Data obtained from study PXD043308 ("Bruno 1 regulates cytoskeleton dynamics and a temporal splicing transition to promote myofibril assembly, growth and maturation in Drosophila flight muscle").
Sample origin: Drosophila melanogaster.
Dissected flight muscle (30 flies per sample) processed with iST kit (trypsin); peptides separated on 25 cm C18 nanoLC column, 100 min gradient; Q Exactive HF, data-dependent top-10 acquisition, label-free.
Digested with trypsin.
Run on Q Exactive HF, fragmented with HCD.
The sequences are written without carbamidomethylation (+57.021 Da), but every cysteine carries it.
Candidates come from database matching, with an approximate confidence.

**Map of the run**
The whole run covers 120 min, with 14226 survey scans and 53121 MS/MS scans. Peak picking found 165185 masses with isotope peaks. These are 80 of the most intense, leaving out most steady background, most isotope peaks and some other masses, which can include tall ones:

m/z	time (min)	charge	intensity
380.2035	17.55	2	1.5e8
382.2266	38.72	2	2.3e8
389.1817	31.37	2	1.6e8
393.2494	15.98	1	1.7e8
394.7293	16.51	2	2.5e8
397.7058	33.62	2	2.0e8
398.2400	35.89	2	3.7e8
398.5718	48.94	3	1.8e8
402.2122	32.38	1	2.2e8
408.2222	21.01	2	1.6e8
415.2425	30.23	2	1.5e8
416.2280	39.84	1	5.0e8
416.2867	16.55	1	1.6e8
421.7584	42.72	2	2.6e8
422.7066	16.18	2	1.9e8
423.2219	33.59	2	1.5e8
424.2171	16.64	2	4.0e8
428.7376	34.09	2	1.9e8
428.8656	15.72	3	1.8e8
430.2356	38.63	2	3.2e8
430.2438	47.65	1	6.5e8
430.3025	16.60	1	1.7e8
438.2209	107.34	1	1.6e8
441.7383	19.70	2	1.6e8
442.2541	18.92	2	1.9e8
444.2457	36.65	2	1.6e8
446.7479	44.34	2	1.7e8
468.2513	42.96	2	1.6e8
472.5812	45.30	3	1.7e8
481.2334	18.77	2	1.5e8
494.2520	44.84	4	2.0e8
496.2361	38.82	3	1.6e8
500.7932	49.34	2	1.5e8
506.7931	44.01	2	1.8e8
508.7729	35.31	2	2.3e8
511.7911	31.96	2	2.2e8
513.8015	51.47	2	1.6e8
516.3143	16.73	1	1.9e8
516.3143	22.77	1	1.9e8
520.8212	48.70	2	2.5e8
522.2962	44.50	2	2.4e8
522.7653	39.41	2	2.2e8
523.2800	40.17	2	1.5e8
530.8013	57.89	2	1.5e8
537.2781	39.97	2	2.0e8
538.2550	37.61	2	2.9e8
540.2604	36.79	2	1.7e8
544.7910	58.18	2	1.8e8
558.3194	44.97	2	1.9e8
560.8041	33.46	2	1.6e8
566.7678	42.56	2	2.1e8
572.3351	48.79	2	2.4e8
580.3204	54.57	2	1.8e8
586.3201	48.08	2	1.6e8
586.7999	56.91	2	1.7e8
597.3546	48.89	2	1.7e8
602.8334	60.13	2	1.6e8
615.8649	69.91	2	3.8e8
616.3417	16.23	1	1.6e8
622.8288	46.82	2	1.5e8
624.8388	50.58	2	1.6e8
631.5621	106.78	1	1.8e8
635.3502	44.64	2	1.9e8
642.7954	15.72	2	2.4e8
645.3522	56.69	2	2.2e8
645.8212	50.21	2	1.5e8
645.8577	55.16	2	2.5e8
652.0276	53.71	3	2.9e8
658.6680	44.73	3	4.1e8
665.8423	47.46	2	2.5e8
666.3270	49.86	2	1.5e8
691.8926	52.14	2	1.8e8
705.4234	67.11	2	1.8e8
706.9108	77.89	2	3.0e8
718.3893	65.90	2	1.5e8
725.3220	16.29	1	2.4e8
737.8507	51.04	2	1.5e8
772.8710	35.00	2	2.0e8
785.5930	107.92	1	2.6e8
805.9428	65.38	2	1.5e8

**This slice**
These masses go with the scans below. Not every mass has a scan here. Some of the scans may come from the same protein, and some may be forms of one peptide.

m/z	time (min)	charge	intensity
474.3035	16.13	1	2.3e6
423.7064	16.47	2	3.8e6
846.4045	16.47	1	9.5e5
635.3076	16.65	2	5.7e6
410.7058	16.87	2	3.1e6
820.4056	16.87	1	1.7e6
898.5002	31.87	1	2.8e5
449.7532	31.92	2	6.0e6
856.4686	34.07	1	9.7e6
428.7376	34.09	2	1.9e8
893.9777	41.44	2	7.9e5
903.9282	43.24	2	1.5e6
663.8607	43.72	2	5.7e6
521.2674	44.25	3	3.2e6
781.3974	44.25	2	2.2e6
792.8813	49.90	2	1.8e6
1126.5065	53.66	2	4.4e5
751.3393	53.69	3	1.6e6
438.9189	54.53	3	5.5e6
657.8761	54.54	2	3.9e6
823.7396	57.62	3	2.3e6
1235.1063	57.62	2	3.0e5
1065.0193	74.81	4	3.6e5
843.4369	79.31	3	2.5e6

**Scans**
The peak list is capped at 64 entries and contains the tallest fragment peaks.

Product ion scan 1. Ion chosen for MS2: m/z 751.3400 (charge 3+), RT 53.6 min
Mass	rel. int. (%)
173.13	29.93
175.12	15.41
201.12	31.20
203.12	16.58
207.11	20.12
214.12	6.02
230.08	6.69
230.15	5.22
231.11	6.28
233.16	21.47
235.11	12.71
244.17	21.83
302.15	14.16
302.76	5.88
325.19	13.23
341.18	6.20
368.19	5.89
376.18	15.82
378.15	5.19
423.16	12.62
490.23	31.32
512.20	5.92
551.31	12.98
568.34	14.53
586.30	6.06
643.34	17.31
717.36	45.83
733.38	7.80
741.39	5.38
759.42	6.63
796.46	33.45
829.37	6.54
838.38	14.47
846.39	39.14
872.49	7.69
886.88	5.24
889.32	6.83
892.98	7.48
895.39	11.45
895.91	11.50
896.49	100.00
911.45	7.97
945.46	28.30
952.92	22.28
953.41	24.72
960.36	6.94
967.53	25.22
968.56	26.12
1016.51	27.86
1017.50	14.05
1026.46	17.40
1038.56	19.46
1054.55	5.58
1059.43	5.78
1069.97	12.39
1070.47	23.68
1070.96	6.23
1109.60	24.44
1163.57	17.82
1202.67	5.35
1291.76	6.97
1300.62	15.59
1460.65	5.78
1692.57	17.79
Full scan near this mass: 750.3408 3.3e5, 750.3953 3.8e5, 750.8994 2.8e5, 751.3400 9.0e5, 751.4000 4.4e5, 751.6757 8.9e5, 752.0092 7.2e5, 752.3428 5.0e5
What each peak is: {"717.36": "y_7+", "846.39": "y_8+", "490.23": "y_4+", "201.12": "b_2+", "173.13": "a_2+", "945.46": "y_9+", "1016.51": "y_10+", "1070.47": "y_19++ isotope", "952.92": "y_17++", "1163.57": "y_11+", "1026.46": "y_18++", "376.18": "y_3+", "1300.62": "y_12+", "838.38": "y_15++", "1069.97": "y_19++", "895.39": "y_16++", "829.37": "y_8-NH3+", "1460.65": "y_13+", "886.88": "y_16-NH3++"}
Candidate peptides: {"LSFDNSQCHFAVEGGINNDK": "99%"}

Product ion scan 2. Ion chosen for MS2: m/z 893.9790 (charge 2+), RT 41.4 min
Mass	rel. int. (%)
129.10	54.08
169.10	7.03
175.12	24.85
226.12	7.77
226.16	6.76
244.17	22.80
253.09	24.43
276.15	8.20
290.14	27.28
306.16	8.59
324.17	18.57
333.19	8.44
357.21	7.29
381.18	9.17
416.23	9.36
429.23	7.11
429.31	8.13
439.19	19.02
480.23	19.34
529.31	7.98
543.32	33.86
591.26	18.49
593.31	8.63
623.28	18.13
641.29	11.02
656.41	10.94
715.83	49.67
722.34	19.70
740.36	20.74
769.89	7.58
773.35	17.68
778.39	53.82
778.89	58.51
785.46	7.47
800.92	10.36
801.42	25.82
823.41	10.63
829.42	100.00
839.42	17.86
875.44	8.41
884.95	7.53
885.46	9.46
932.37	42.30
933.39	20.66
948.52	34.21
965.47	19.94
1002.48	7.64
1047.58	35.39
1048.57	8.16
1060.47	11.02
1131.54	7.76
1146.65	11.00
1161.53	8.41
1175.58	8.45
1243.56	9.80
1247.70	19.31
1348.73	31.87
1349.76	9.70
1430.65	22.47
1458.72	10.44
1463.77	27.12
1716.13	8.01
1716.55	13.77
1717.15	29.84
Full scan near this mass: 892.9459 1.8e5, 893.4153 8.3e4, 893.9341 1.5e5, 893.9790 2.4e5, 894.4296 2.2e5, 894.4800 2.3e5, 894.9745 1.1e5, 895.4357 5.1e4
What each peak is: {"129.10": "y_1-H2O+", "1047.58": "y_9+", "948.52": "y_8+", "543.32": "y_5+", "1348.73": "y_12+", "1463.77": "y_13+", "244.17": "y_2+", "740.36": "b_7+", "722.34": "b_7-H2O+", "1247.70": "y_11+", "439.19": "b_4+", "324.17": "b_3+", "623.28": "b_6-H2O+", "839.42": "b_8+", "641.29": "b_6+", "1146.65": "y_10+", "656.41": "y_6+", "800.92": "y_14++", "885.46": "precursor-NH3++", "306.16": "b_3-H2O+", "1131.54": "b_10+", "1002.48": "b_9+", "884.95": "precursor-H2O++", "785.46": "y_7+", "169.10": "b_2-H2O+", "226.16": "y_2-H2O+"}
Candidate peptides: {"VSHDTTVVYELGNKPK": "90%"}
Probably mixed in: IKDPTATKPEDWDDR, 2+, precursor 893.93. Ions: y_1+ 175.12, y_2+ 290.14, b_3+ 357.21, y_4+ 591.26, y_7+ 932.37, y_8+ 1060.47, y_12+ 1430.65

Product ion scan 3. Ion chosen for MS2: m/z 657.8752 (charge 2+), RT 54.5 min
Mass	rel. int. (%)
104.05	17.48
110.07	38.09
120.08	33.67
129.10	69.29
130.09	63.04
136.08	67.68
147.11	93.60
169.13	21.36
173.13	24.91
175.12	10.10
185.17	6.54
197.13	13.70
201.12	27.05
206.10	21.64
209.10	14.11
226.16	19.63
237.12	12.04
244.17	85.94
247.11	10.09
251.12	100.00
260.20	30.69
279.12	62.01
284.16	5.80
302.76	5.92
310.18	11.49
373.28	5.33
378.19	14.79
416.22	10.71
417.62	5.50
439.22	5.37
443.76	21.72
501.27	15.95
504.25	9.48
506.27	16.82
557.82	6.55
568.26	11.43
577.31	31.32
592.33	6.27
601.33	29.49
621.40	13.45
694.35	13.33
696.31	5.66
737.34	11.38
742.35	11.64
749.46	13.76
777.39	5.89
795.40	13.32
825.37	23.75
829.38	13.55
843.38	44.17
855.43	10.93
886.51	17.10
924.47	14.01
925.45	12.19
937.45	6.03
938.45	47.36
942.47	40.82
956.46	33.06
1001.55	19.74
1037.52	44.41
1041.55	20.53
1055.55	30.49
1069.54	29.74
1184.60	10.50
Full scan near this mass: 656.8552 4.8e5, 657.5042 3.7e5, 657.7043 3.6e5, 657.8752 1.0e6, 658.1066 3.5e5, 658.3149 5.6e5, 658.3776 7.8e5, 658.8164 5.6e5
What each peak is: {"147.11": "y_1+", "129.10": "y_1-H2O+", "130.09": "y_1-NH3+", "942.47": "b_8+", "110.07": "imm H", "120.08": "imm F", "260.20": "y_2+", "1055.55": "b_9+", "601.33": "y_10++", "201.12": "b_2+", "173.13": "a_2+", "443.76": "y_7++", "886.51": "y_7+", "501.27": "y_8++", "924.47": "b_8-H2O+", "749.46": "y_6+", "621.40": "y_5+", "694.35": "b_6+", "795.40": "b_7+", "925.45": "b_8-NH3+", "557.82": "y_9++", "592.33": "y_10-H2O++", "777.39": "b_7-H2O+", "373.28": "y_3+"}
Candidate peptides: {"ISLDHQTFLIK": "99%"}

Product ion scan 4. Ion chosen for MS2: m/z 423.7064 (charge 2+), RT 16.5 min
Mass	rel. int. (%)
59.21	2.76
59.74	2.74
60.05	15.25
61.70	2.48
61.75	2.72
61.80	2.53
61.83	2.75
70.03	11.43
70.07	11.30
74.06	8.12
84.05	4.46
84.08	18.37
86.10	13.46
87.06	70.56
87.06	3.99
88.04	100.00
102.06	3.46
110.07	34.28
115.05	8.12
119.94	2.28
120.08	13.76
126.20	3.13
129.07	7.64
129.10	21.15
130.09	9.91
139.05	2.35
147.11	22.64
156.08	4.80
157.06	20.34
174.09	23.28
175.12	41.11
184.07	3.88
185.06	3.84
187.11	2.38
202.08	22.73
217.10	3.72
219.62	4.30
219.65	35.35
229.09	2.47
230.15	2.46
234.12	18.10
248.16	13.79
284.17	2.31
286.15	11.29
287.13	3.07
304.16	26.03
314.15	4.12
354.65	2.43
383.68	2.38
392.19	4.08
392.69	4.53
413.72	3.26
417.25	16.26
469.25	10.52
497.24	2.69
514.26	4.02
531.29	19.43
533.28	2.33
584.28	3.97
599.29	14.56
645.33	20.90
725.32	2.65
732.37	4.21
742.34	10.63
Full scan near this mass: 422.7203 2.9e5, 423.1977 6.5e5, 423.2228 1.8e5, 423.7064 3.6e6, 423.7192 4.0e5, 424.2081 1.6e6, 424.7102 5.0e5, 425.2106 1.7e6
What each peak is: {"87.06": "a_1+", "175.12": "y_1+", "304.16": "y_2+", "174.09": "a_2+", "202.08": "b_2+", "645.33": "y_5+", "531.29": "y_4+", "417.25": "y_3+", "60.05": "imm S", "86.10": "imm L/I", "286.15": "y_2-H2O+", "84.05": "imm E-H2O", "732.37": "y_6+", "514.26": "y_4-NH3+", "184.07": "b_2-H2O+", "185.06": "b_2-NH3+", "102.06": "imm E", "287.13": "y_2-NH3+"}
Candidate peptides: {"NSNNIER": "99%"}

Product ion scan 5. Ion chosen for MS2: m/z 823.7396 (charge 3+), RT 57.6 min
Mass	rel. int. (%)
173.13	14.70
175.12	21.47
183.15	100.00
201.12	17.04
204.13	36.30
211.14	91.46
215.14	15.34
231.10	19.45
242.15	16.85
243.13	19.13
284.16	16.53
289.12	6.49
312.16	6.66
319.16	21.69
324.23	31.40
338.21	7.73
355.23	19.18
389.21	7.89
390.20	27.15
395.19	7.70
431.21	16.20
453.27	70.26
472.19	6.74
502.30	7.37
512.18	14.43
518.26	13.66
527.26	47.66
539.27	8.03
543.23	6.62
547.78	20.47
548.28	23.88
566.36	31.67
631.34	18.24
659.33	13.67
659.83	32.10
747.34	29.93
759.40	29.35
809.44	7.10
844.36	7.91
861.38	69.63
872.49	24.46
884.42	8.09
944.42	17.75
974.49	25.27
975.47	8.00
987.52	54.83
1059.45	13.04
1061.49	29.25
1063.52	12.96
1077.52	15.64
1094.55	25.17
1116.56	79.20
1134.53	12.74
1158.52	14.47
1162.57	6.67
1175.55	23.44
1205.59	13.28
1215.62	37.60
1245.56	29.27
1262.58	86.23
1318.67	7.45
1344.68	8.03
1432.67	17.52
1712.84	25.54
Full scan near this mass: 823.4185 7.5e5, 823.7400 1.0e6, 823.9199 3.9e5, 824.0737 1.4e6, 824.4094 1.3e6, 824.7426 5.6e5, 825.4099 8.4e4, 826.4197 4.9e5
What each peak is: {"183.15": "a_2+", "211.14": "b_2+", "1262.58": "y_12+", "453.27": "b_4+", "861.38": "y_8+", "527.26": "y_5+", "204.13": "y_2+", "566.36": "b_5+", "324.23": "b_3+", "747.34": "y_7+", "1245.56": "y_12-NH3+", "1061.49": "y_10+", "390.20": "y_4+", "1094.55": "b_10+", "1175.55": "y_11+", "319.16": "y_3+", "243.13": "int(IE)", "1432.67": "y_14+", "201.12": "int(IS)", "242.15": "int(IQ)", "1077.52": "b_10-NH3+", "215.14": "int(IE-CO)", "173.13": "int(IS-CO)", "1158.52": "y_11-NH3+", "844.36": "y_8-NH3+", "809.44": "b_7+", "289.12": "int(SNS)"}
Candidate peptides: {"PLIEIQDNNGISNSINGYHADGK": "99%"}

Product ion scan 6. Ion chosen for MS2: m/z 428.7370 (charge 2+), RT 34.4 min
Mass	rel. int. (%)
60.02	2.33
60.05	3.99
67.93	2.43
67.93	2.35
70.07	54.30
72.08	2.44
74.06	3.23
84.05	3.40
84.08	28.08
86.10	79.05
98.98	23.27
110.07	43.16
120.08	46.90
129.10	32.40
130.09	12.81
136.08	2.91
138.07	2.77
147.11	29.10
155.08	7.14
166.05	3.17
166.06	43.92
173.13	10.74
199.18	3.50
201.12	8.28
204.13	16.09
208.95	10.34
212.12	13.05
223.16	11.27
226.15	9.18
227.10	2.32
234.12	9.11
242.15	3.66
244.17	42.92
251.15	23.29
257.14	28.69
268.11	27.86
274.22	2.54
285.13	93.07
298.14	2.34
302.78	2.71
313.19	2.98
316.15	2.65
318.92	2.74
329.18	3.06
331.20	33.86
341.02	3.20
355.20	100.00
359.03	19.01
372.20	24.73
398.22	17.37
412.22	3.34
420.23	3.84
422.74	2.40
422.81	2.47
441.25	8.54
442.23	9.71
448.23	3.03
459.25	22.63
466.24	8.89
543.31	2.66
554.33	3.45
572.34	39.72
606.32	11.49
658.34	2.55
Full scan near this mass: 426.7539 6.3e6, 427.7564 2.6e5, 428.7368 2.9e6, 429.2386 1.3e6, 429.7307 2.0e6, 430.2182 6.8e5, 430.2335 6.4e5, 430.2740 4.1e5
What each peak is: {"355.20": "y_6++", "285.13": "b_2+", "86.10": "imm L/I", "70.07": "imm P", "120.08": "imm F", "110.07": "imm H", "244.17": "y_2+", "572.34": "y_5+", "331.20": "y_3+", "129.10": "y_1-H2O+", "147.11": "y_1+", "257.14": "a_2+", "84.08": "imm K-NH3", "251.15": "int(HI)", "459.25": "y_4+", "398.22": "b_3+", "130.09": "y_1-NH3+", "223.16": "int(HI-CO)", "442.23": "y_4-NH3+", "226.15": "y_2-H2O+", "466.24": "int(HIQS)", "441.25": "y_4-H2O+", "60.05": "imm S", "420.23": "precursor-NH3++", "242.15": "int(IQ)", "554.33": "y_5-H2O+", "84.05": "imm Q-NH3", "329.18": "int(IQS)", "313.19": "y_3-H2O+"}
Candidate peptides: {"FHIQSPK": "99%"}

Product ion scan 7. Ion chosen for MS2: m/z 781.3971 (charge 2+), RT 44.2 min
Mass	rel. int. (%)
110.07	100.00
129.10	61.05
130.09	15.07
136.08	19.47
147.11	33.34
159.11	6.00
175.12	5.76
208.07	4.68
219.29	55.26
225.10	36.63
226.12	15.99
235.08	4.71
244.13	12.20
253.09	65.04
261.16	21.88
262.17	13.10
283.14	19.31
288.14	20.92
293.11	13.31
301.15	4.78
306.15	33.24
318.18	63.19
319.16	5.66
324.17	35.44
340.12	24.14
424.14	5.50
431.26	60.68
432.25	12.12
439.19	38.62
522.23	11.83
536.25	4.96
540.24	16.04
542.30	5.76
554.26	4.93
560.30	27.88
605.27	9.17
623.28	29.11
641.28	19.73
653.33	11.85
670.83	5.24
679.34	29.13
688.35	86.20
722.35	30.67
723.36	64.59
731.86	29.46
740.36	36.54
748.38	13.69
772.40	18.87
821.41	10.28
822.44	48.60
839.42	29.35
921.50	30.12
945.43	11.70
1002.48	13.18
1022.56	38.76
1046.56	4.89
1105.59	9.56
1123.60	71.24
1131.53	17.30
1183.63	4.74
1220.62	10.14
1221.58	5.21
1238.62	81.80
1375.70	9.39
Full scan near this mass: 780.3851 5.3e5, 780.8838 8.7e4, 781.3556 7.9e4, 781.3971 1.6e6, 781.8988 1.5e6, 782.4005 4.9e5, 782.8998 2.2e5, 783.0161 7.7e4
Against scan 2, the neutral mass is about 225.16 Da lighter. Shared peaks include that scan's b_3+, b_4+, b_6+, b_7+, b_8+, b_9+ and b_10+. Moved by the same mass: scan 2's y_7+ to 560.30 (y_5+ here), y_8+ to 723.36 (y_6+ here), y_10+ to 921.50 (y_8+ here), y_11+ to 1022.56 (y_9+ here), y_13+ to 1238.62 (y_11+ here).
What each peak is: {"110.07": "imm H", "688.35": "y_12++", "1238.62": "y_11+", "1123.60": "y_10+", "253.09": "int(HD)", "723.36": "y_6+", "318.18": "y_3+", "129.10": "y_1-H2O+", "431.26": "y_4+", "822.44": "y_7+", "1022.56": "y_9+", "439.19": "b_4+", "225.10": "int(SH)", "740.36": "b_7+", "324.17": "b_3+", "147.11": "y_1+", "306.15": "b_3-H2O+", "722.35": "b_7-H2O+", "921.50": "y_8+", "731.86": "y_13++", "839.42": "b_8+", "679.34": "y_12-H2O++", "623.28": "b_6-H2O+", "560.30": "y_5+", "340.12": "int(SHD)", "261.16": "y_2+", "641.28": "b_6+", "136.08": "imm Y", "1131.53": "b_10+", "540.24": "b_5+", "130.09": "y_1-NH3+", "293.11": "int(YE)", "1002.48": "b_9+", "244.13": "y_2-NH3+", "522.23": "b_5-H2O+", "821.41": "b_8-H2O+", "1220.62": "y_11-H2O+", "1105.59": "y_10-H2O+", "1375.70": "y_12+", "159.11": "a_2+", "542.30": "y_5-H2O+", "301.15": "y_3-NH3+"}
Candidate peptides: {"VSHDTTVVYELGNK": "99%"}

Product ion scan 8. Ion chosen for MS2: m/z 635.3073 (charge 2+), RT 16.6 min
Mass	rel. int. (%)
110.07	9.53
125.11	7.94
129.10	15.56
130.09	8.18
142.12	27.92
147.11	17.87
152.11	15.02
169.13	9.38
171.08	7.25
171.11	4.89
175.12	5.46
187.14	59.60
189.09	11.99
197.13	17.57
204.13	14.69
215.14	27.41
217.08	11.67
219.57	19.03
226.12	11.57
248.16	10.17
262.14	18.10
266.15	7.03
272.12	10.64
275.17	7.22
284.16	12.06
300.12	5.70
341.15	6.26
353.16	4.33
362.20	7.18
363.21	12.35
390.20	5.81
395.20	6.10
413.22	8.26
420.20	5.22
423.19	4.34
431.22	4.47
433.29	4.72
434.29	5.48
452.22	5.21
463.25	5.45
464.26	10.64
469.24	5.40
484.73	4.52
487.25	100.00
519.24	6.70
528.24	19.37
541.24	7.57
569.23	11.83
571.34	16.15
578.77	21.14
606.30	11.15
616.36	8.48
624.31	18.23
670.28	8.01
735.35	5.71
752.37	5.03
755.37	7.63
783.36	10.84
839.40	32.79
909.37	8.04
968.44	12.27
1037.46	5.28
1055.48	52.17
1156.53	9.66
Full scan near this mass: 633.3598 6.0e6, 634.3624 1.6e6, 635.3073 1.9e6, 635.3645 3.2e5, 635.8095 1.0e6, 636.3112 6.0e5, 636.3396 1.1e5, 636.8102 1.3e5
What each peak is: {"487.25": "y_4+", "187.14": "a_2+", "1055.48": "y_9+", "839.40": "y_7+", "215.14": "b_2+", "578.77": "y_10++", "528.24": "y_9++", "624.31": "y_5+", "262.14": "y_2+", "147.11": "y_1+", "197.13": "b_2-H2O+", "129.10": "y_1-H2O+", "968.44": "y_8+", "284.16": "b_3-H2O+", "189.09": "int(TS)", "217.08": "int(SE)", "226.12": "int(PQ)", "606.30": "y_5-H2O+", "783.36": "b_7+", "1156.53": "y_10+", "110.07": "imm H", "130.09": "y_1-NH3+", "755.37": "a_7+", "171.08": "int(TS-H2O)", "519.24": "y_9-H2O++", "341.15": "int(PQD)", "390.20": "y_3+", "735.35": "y_6-NH3+", "469.24": "y_4-H2O+", "420.20": "y_7++", "752.37": "y_6+", "484.73": "y_8++", "353.16": "int(SQH)"}
Candidate peptides: {"LTSESQHPQDK": "99%"}

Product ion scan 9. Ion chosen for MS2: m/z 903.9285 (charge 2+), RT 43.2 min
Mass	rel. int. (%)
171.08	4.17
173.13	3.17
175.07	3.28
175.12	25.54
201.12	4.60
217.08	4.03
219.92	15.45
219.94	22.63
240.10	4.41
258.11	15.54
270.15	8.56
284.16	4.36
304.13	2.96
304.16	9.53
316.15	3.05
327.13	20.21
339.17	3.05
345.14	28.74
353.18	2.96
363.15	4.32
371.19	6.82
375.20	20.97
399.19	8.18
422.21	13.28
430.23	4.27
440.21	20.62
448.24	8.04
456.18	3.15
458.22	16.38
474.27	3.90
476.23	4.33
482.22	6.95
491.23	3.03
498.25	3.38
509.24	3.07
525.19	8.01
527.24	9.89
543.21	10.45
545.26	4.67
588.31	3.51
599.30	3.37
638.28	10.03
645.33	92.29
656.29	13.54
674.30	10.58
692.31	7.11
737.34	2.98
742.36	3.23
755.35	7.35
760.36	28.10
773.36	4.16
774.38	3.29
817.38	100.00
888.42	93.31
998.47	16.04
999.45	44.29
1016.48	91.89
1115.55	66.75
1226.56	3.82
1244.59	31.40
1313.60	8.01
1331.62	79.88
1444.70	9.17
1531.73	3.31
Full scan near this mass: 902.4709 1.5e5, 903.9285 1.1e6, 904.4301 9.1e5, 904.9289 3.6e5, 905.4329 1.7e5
What each peak is: {"817.38": "y_8+", "888.42": "y_9+", "645.33": "y_6+", "1016.48": "y_10+", "1331.62": "y_13+", "1115.55": "y_11+", "999.45": "y_10-NH3+", "1244.59": "y_12+", "345.14": "b_4-H2O+", "760.36": "y_7+", "175.12": "y_1+", "375.20": "y_3+", "458.22": "b_5-H2O+", "998.47": "y_10-H2O+", "258.11": "b_3-H2O+", "674.30": "b_7-H2O+", "304.16": "y_2+", "1444.70": "y_14+", "448.24": "a_5+", "1313.60": "y_13-H2O+", "692.31": "b_7+", "545.26": "b_6-H2O+", "201.12": "int(SL)", "476.23": "b_5+", "363.15": "b_4+", "773.36": "b_8-H2O+", "217.08": "int(SE)", "474.27": "y_4+", "588.31": "y_5+", "1531.73": "y_15+", "175.07": "b_2+", "173.13": "int(SL-CO)", "316.15": "int(SEV)"}
Candidate peptides: {"SSTSLSEVQAGN(+0.98)GNVAER": "99%"}

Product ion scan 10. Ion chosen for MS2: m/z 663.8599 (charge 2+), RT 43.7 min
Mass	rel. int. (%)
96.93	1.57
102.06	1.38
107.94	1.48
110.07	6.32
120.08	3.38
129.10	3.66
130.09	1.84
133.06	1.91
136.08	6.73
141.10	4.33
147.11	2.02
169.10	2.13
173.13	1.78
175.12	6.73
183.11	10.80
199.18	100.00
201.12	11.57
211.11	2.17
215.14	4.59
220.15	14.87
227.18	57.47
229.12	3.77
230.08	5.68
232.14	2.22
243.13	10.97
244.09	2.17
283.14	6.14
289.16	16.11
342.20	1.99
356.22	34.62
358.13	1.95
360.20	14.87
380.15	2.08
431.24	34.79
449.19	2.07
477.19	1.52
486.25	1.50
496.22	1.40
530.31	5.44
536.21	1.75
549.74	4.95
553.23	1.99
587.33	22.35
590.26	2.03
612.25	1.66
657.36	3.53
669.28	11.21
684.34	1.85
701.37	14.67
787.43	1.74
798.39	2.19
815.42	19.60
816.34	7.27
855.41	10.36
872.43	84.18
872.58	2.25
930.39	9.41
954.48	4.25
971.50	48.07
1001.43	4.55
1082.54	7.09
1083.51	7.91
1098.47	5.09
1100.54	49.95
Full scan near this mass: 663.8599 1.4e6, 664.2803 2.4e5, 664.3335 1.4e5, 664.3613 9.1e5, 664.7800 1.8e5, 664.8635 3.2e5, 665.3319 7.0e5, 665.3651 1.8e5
What each peak is: {"199.18": "a_2+", "872.43": "y_10+", "227.18": "b_2+", "1100.54": "y_12+", "971.50": "y_11+", "431.24": "y_5+", "356.22": "b_3+", "587.33": "y_7+", "815.42": "y_9+", "289.16": "y_3+", "360.20": "y_4+", "701.37": "y_8+", "201.12": "int(EV-CO)", "243.13": "int(IE)", "855.41": "y_10-NH3+", "1083.51": "y_12-NH3+", "1082.54": "y_12-H2O+", "175.12": "y_1+", "530.31": "y_6+", "215.14": "int(IE-CO)", "954.48": "y_11-NH3+", "229.12": "int(EV)", "232.14": "y_2+", "798.39": "y_9-NH3+", "211.11": "int(EV-H2O)", "342.20": "int(IEV)", "684.34": "y_8-NH3+", "486.25": "y_11++", "102.06": "imm E"}
Candidate peptides: {"LIEVGNNGVAAGGR": "99%"}

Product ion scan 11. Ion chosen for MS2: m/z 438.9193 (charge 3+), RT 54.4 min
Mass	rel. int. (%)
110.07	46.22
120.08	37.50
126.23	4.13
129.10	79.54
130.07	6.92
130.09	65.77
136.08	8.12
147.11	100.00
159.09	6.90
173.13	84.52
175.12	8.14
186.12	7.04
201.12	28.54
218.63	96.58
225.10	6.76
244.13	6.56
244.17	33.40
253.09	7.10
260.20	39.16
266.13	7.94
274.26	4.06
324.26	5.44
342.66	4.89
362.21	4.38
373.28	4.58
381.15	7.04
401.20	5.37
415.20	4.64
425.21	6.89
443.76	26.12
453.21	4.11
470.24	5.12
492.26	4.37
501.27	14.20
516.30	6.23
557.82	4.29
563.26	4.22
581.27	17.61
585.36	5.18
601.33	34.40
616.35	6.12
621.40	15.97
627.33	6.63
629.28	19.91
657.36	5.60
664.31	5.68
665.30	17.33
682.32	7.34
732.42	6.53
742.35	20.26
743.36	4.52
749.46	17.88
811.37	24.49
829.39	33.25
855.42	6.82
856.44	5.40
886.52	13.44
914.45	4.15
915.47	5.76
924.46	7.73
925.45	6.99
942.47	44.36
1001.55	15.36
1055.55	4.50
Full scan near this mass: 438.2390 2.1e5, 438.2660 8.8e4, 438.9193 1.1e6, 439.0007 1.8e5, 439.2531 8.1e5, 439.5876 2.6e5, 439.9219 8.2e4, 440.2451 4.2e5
The same neutral mass as scan 3, in a different charge state and at about the same time. Recurring here: scan 3's y_3+, y_5+, y_6+, y_7+, y_7++, y_8++, y_9++ and y_10++.
What each peak is: {"147.11": "y_1+", "173.13": "a_2+", "129.10": "y_1-H2O+", "130.09": "y_1-NH3+", "110.07": "imm H", "942.47": "b_8+", "260.20": "y_2+", "120.08": "imm F", "601.33": "y_10++", "201.12": "b_2+", "443.76": "y_7++", "749.46": "y_6+", "621.40": "y_5+", "1001.55": "y_8+", "501.27": "y_8++", "886.52": "y_7+", "266.13": "int(HQ)", "924.46": "b_8-H2O+", "253.09": "int(DH)", "381.15": "int(DHQ)", "225.10": "int(DH-CO)", "732.42": "y_6-NH3+", "373.28": "y_3+", "1055.55": "b_9+", "362.21": "int(TFL)", "557.82": "y_9++", "453.21": "int(SLDH)"}
Candidate peptides: {"ISLDHQTFLIK": "99%"}

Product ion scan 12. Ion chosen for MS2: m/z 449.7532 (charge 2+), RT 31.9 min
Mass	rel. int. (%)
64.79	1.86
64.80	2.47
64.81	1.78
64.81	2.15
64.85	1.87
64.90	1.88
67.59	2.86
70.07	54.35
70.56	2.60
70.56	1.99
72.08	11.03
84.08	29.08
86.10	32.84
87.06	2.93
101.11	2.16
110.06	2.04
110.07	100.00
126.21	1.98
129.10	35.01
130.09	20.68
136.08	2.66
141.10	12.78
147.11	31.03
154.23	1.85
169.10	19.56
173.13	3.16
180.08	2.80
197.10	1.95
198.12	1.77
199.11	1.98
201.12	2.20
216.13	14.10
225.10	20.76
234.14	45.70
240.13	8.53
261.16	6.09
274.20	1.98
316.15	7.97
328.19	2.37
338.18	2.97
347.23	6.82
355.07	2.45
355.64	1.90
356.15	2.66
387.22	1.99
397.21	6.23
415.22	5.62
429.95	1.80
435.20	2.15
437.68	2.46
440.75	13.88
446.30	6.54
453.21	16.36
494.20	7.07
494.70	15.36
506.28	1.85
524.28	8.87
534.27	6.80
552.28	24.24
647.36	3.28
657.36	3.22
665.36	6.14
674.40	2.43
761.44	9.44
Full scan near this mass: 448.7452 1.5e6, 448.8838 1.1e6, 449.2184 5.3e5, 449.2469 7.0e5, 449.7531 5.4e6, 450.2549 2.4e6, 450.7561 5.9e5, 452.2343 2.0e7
What each peak is: {"110.07": "imm H", "234.14": "y_2+", "129.10": "y_1-H2O+", "86.10": "imm L/I", "147.11": "y_1+", "84.08": "imm K-NH3", "552.28": "b_5+", "225.10": "b_2+", "130.09": "y_1-NH3+", "453.21": "b_4+", "216.13": "y_2-H2O+", "440.75": "precursor-H2O++", "72.08": "imm V", "761.44": "y_7+", "524.28": "a_5+", "316.15": "int(SID)", "347.23": "y_3+", "534.27": "b_5-H2O+", "446.30": "y_4+", "665.36": "b_6+", "415.22": "int(SIDV)", "647.36": "b_6-H2O+", "173.13": "int(SI-CO)", "338.18": "b_3+", "674.40": "y_6+", "328.19": "int(IDV)", "201.12": "int(SI)", "101.11": "imm K", "435.20": "b_4-H2O+", "197.10": "a_2+"}
Candidate peptides: {"HSIDVISK": "99%"}

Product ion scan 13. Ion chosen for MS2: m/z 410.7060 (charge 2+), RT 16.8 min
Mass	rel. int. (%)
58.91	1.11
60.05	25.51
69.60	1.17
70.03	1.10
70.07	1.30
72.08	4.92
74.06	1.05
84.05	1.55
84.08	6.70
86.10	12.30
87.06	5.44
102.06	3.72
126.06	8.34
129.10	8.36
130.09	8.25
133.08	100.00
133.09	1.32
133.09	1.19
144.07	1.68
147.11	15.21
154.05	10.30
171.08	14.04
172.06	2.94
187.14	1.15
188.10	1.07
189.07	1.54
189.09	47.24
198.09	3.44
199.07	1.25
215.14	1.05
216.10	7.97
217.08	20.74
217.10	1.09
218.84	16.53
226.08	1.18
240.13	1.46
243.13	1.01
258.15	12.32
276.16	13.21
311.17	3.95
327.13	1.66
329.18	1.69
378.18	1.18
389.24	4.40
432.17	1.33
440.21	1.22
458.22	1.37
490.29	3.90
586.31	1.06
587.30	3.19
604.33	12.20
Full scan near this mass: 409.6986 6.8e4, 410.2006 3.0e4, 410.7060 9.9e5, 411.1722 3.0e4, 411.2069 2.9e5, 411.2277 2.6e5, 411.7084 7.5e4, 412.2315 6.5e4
What each peak is: {"189.09": "a_2+", "60.05": "a_1+", "217.08": "b_2+", "147.11": "y_1+", "276.16": "y_2+", "258.15": "y_2-H2O+", "86.10": "imm L/I", "604.33": "y_5+", "129.10": "y_1-H2O+", "130.09": "y_1-NH3+", "216.10": "int(NT)", "84.08": "imm K-NH3", "87.06": "imm N", "389.24": "y_3+", "311.17": "int(NTI-H2O)", "490.29": "y_4+", "102.06": "imm E", "198.09": "int(NT-H2O)", "587.30": "y_5-NH3+", "329.18": "int(NTI)", "84.05": "imm E-H2O", "458.22": "int(ENTI)", "432.17": "b_4+", "199.07": "b_2-H2O+", "187.14": "int(TI-CO)", "188.10": "int(NT-CO)", "74.06": "imm T", "215.14": "int(TI)", "243.13": "int(IE)"}
Candidate peptides: {"SENTIEK": "99%"}

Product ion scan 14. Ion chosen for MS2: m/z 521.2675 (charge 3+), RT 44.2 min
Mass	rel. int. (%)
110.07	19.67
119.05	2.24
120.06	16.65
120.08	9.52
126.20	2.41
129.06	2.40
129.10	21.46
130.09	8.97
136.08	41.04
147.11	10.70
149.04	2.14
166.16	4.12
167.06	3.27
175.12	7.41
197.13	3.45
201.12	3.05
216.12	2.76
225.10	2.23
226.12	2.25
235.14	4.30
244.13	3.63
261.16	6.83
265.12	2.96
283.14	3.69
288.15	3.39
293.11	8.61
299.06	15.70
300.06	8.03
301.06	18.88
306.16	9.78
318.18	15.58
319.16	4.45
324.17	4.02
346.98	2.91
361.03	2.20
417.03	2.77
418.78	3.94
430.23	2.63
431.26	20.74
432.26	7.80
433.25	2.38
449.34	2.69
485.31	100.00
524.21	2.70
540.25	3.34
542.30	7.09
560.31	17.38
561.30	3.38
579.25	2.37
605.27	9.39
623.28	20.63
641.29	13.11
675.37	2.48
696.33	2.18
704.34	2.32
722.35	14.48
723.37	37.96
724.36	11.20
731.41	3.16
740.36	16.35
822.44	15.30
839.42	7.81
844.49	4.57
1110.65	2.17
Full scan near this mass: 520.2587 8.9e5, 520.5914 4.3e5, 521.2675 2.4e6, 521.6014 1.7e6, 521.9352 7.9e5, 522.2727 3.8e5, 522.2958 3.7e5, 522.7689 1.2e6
Same neutral mass as scan 7, in a different charge state and at about the same time. Recurring here: scan 7's b_8+, y_1+, y_2+, y_3+, y_4+, y_5+, y_6+ and y_7+.
What each peak is: {"136.08": "imm Y", "723.37": "y_6+", "129.10": "y_1-H2O+", "431.26": "y_4+", "623.28": "b_6-H2O+", "110.07": "imm H", "560.31": "y_5+", "740.36": "b_7+", "318.18": "y_3+", "822.44": "y_7+", "722.35": "b_7-H2O+", "641.29": "b_6+", "147.11": "y_1+", "306.16": "b_3-H2O+", "130.09": "y_1-NH3+", "293.11": "int(YE)", "839.42": "b_8+", "542.30": "y_5-H2O+", "261.16": "y_2+", "324.17": "b_3+", "244.13": "y_2-NH3+", "201.12": "int(TV)", "265.12": "int(YE-CO)", "225.10": "int(SH)"}
Candidate peptides: {"VSHDTTVVYELGNK": "99%"}

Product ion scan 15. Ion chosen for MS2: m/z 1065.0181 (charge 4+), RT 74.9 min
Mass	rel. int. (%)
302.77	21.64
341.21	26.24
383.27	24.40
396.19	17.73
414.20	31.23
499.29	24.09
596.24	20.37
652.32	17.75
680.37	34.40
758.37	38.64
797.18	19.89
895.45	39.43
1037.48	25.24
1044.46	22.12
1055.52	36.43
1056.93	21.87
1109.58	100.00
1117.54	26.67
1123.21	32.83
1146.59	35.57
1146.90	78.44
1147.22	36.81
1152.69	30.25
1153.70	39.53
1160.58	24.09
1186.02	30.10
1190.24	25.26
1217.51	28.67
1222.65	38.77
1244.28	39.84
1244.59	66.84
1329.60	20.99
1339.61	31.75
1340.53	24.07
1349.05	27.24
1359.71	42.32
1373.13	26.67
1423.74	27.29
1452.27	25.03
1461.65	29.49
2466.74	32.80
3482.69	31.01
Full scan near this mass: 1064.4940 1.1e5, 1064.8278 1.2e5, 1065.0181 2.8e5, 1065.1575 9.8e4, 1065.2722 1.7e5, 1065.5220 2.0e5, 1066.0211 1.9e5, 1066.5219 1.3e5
What each peak is: {"1109.58": "y_10+", "1359.71": "y_12+", "895.45": "y_8+", "1222.65": "y_11+", "680.37": "y_12++", "414.20": "b_4+", "1160.58": "y_21++", "396.19": "b_4-H2O+"}
Candidate peptides: {"LENGLYEAGFFINDEHSPENIYGSSIHLTIADQSYALK isolated at M+1": "55%"}

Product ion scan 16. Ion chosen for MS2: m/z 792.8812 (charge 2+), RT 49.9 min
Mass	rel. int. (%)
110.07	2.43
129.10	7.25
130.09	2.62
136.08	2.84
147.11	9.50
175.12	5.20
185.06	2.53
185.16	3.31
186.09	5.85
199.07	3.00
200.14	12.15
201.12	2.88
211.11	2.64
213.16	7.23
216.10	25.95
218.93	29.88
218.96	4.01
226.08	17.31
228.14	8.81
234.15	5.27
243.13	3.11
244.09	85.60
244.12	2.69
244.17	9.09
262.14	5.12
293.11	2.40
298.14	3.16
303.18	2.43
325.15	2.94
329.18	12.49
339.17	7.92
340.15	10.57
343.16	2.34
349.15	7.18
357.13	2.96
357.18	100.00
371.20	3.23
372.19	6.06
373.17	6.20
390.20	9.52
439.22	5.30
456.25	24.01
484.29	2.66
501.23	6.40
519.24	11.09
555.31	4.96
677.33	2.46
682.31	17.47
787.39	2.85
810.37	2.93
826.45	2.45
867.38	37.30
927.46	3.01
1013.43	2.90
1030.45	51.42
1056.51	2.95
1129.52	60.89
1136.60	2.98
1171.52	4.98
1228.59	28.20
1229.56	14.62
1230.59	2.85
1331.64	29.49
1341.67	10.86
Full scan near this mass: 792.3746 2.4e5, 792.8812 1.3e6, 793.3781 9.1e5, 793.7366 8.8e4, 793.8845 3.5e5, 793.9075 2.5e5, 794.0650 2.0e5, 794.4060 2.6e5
What each peak is: {"357.18": "b_3+", "244.09": "b_2+", "1129.52": "y_9+", "1030.45": "y_8+", "867.38": "y_7+", "1228.59": "y_10+", "216.10": "a_2+", "456.25": "b_4+", "682.31": "y_5+", "226.08": "b_2-H2O+", "329.18": "a_3+", "519.24": "y_4+", "1341.67": "y_11+", "340.15": "b_3-NH3+", "390.20": "y_3+", "147.11": "y_1+", "339.17": "b_3-H2O+", "129.10": "y_1-H2O+", "213.16": "int(LV)", "349.15": "int(YGQ)", "501.23": "y_4-H2O+", "373.17": "y_3-NH3+", "372.19": "y_3-H2O+", "186.09": "int(GQ)", "439.22": "b_4-NH3+", "262.14": "y_2+", "555.31": "b_5+", "185.16": "int(LV-CO)", "243.13": "int(EL)", "810.37": "y_6+", "1013.43": "y_8-NH3+", "136.08": "imm Y", "130.09": "y_1-NH3+", "293.11": "int(YE)"}
Candidate peptides: {"NELVVYGQYEQDK": "99%"}

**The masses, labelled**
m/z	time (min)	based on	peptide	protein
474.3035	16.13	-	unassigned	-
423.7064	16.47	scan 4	NSNNIER	apolpp
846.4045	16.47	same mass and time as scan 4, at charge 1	NSNNIER	apolpp
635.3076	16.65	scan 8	LTSESQHPQDK	apolpp
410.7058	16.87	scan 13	SENTIEK	apolpp
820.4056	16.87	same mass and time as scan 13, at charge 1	SENTIEK	apolpp
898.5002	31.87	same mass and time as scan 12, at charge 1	HSIDVISK	apolpp
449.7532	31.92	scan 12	HSIDVISK	apolpp
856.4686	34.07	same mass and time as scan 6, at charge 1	FHIQSPK	apolpp
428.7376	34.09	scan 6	FHIQSPK	apolpp
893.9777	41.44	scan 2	VSHDTTVVYELGNKPK	apolpp
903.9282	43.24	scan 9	SSTSLSEVQAGN(+0.98)GNVAER	apolpp
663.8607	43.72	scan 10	LIEVGNNGVAAGGR	apolpp
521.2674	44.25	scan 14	VSHDTTVVYELGNK	apolpp
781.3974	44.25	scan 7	VSHDTTVVYELGNK	apolpp
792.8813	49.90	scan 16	NELVVYGQYEQDK	apolpp
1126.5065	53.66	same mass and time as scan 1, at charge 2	LSFDNSQCHFAVEGGINNDK	apolpp
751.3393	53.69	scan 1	LSFDNSQCHFAVEGGINNDK	apolpp
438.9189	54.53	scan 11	ISLDHQTFLIK	apolpp
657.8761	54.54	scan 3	ISLDHQTFLIK	apolpp
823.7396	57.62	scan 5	PLIEIQDNNGISNSINGYHADGK	apolpp
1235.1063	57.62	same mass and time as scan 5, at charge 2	PLIEIQDNNGISNSINGYHADGK	apolpp
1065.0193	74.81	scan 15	LENGLYEAGFFINDEHSPENIYGSSIHLTIADQSYALK isolated at M+1 (uncertain)	apolpp, if the peptide is right
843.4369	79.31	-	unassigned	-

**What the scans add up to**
- Scans 1, 2, 3, 4, 5, 6, 7, 8, 9, 10, 11, 12, 13, 14 and 16: 13 peptides of Apolipophorins (apolpp, Q9V496). These scans cover residues 690-703, 952-969, 1021-1036, 1041-1073, 1091-1113, 1119-1125, 1160-1170, 1311-1318, 1401-1411, 1462-1468 and 1487-1493 of its 3351 residues. Scan 15 may belong here too.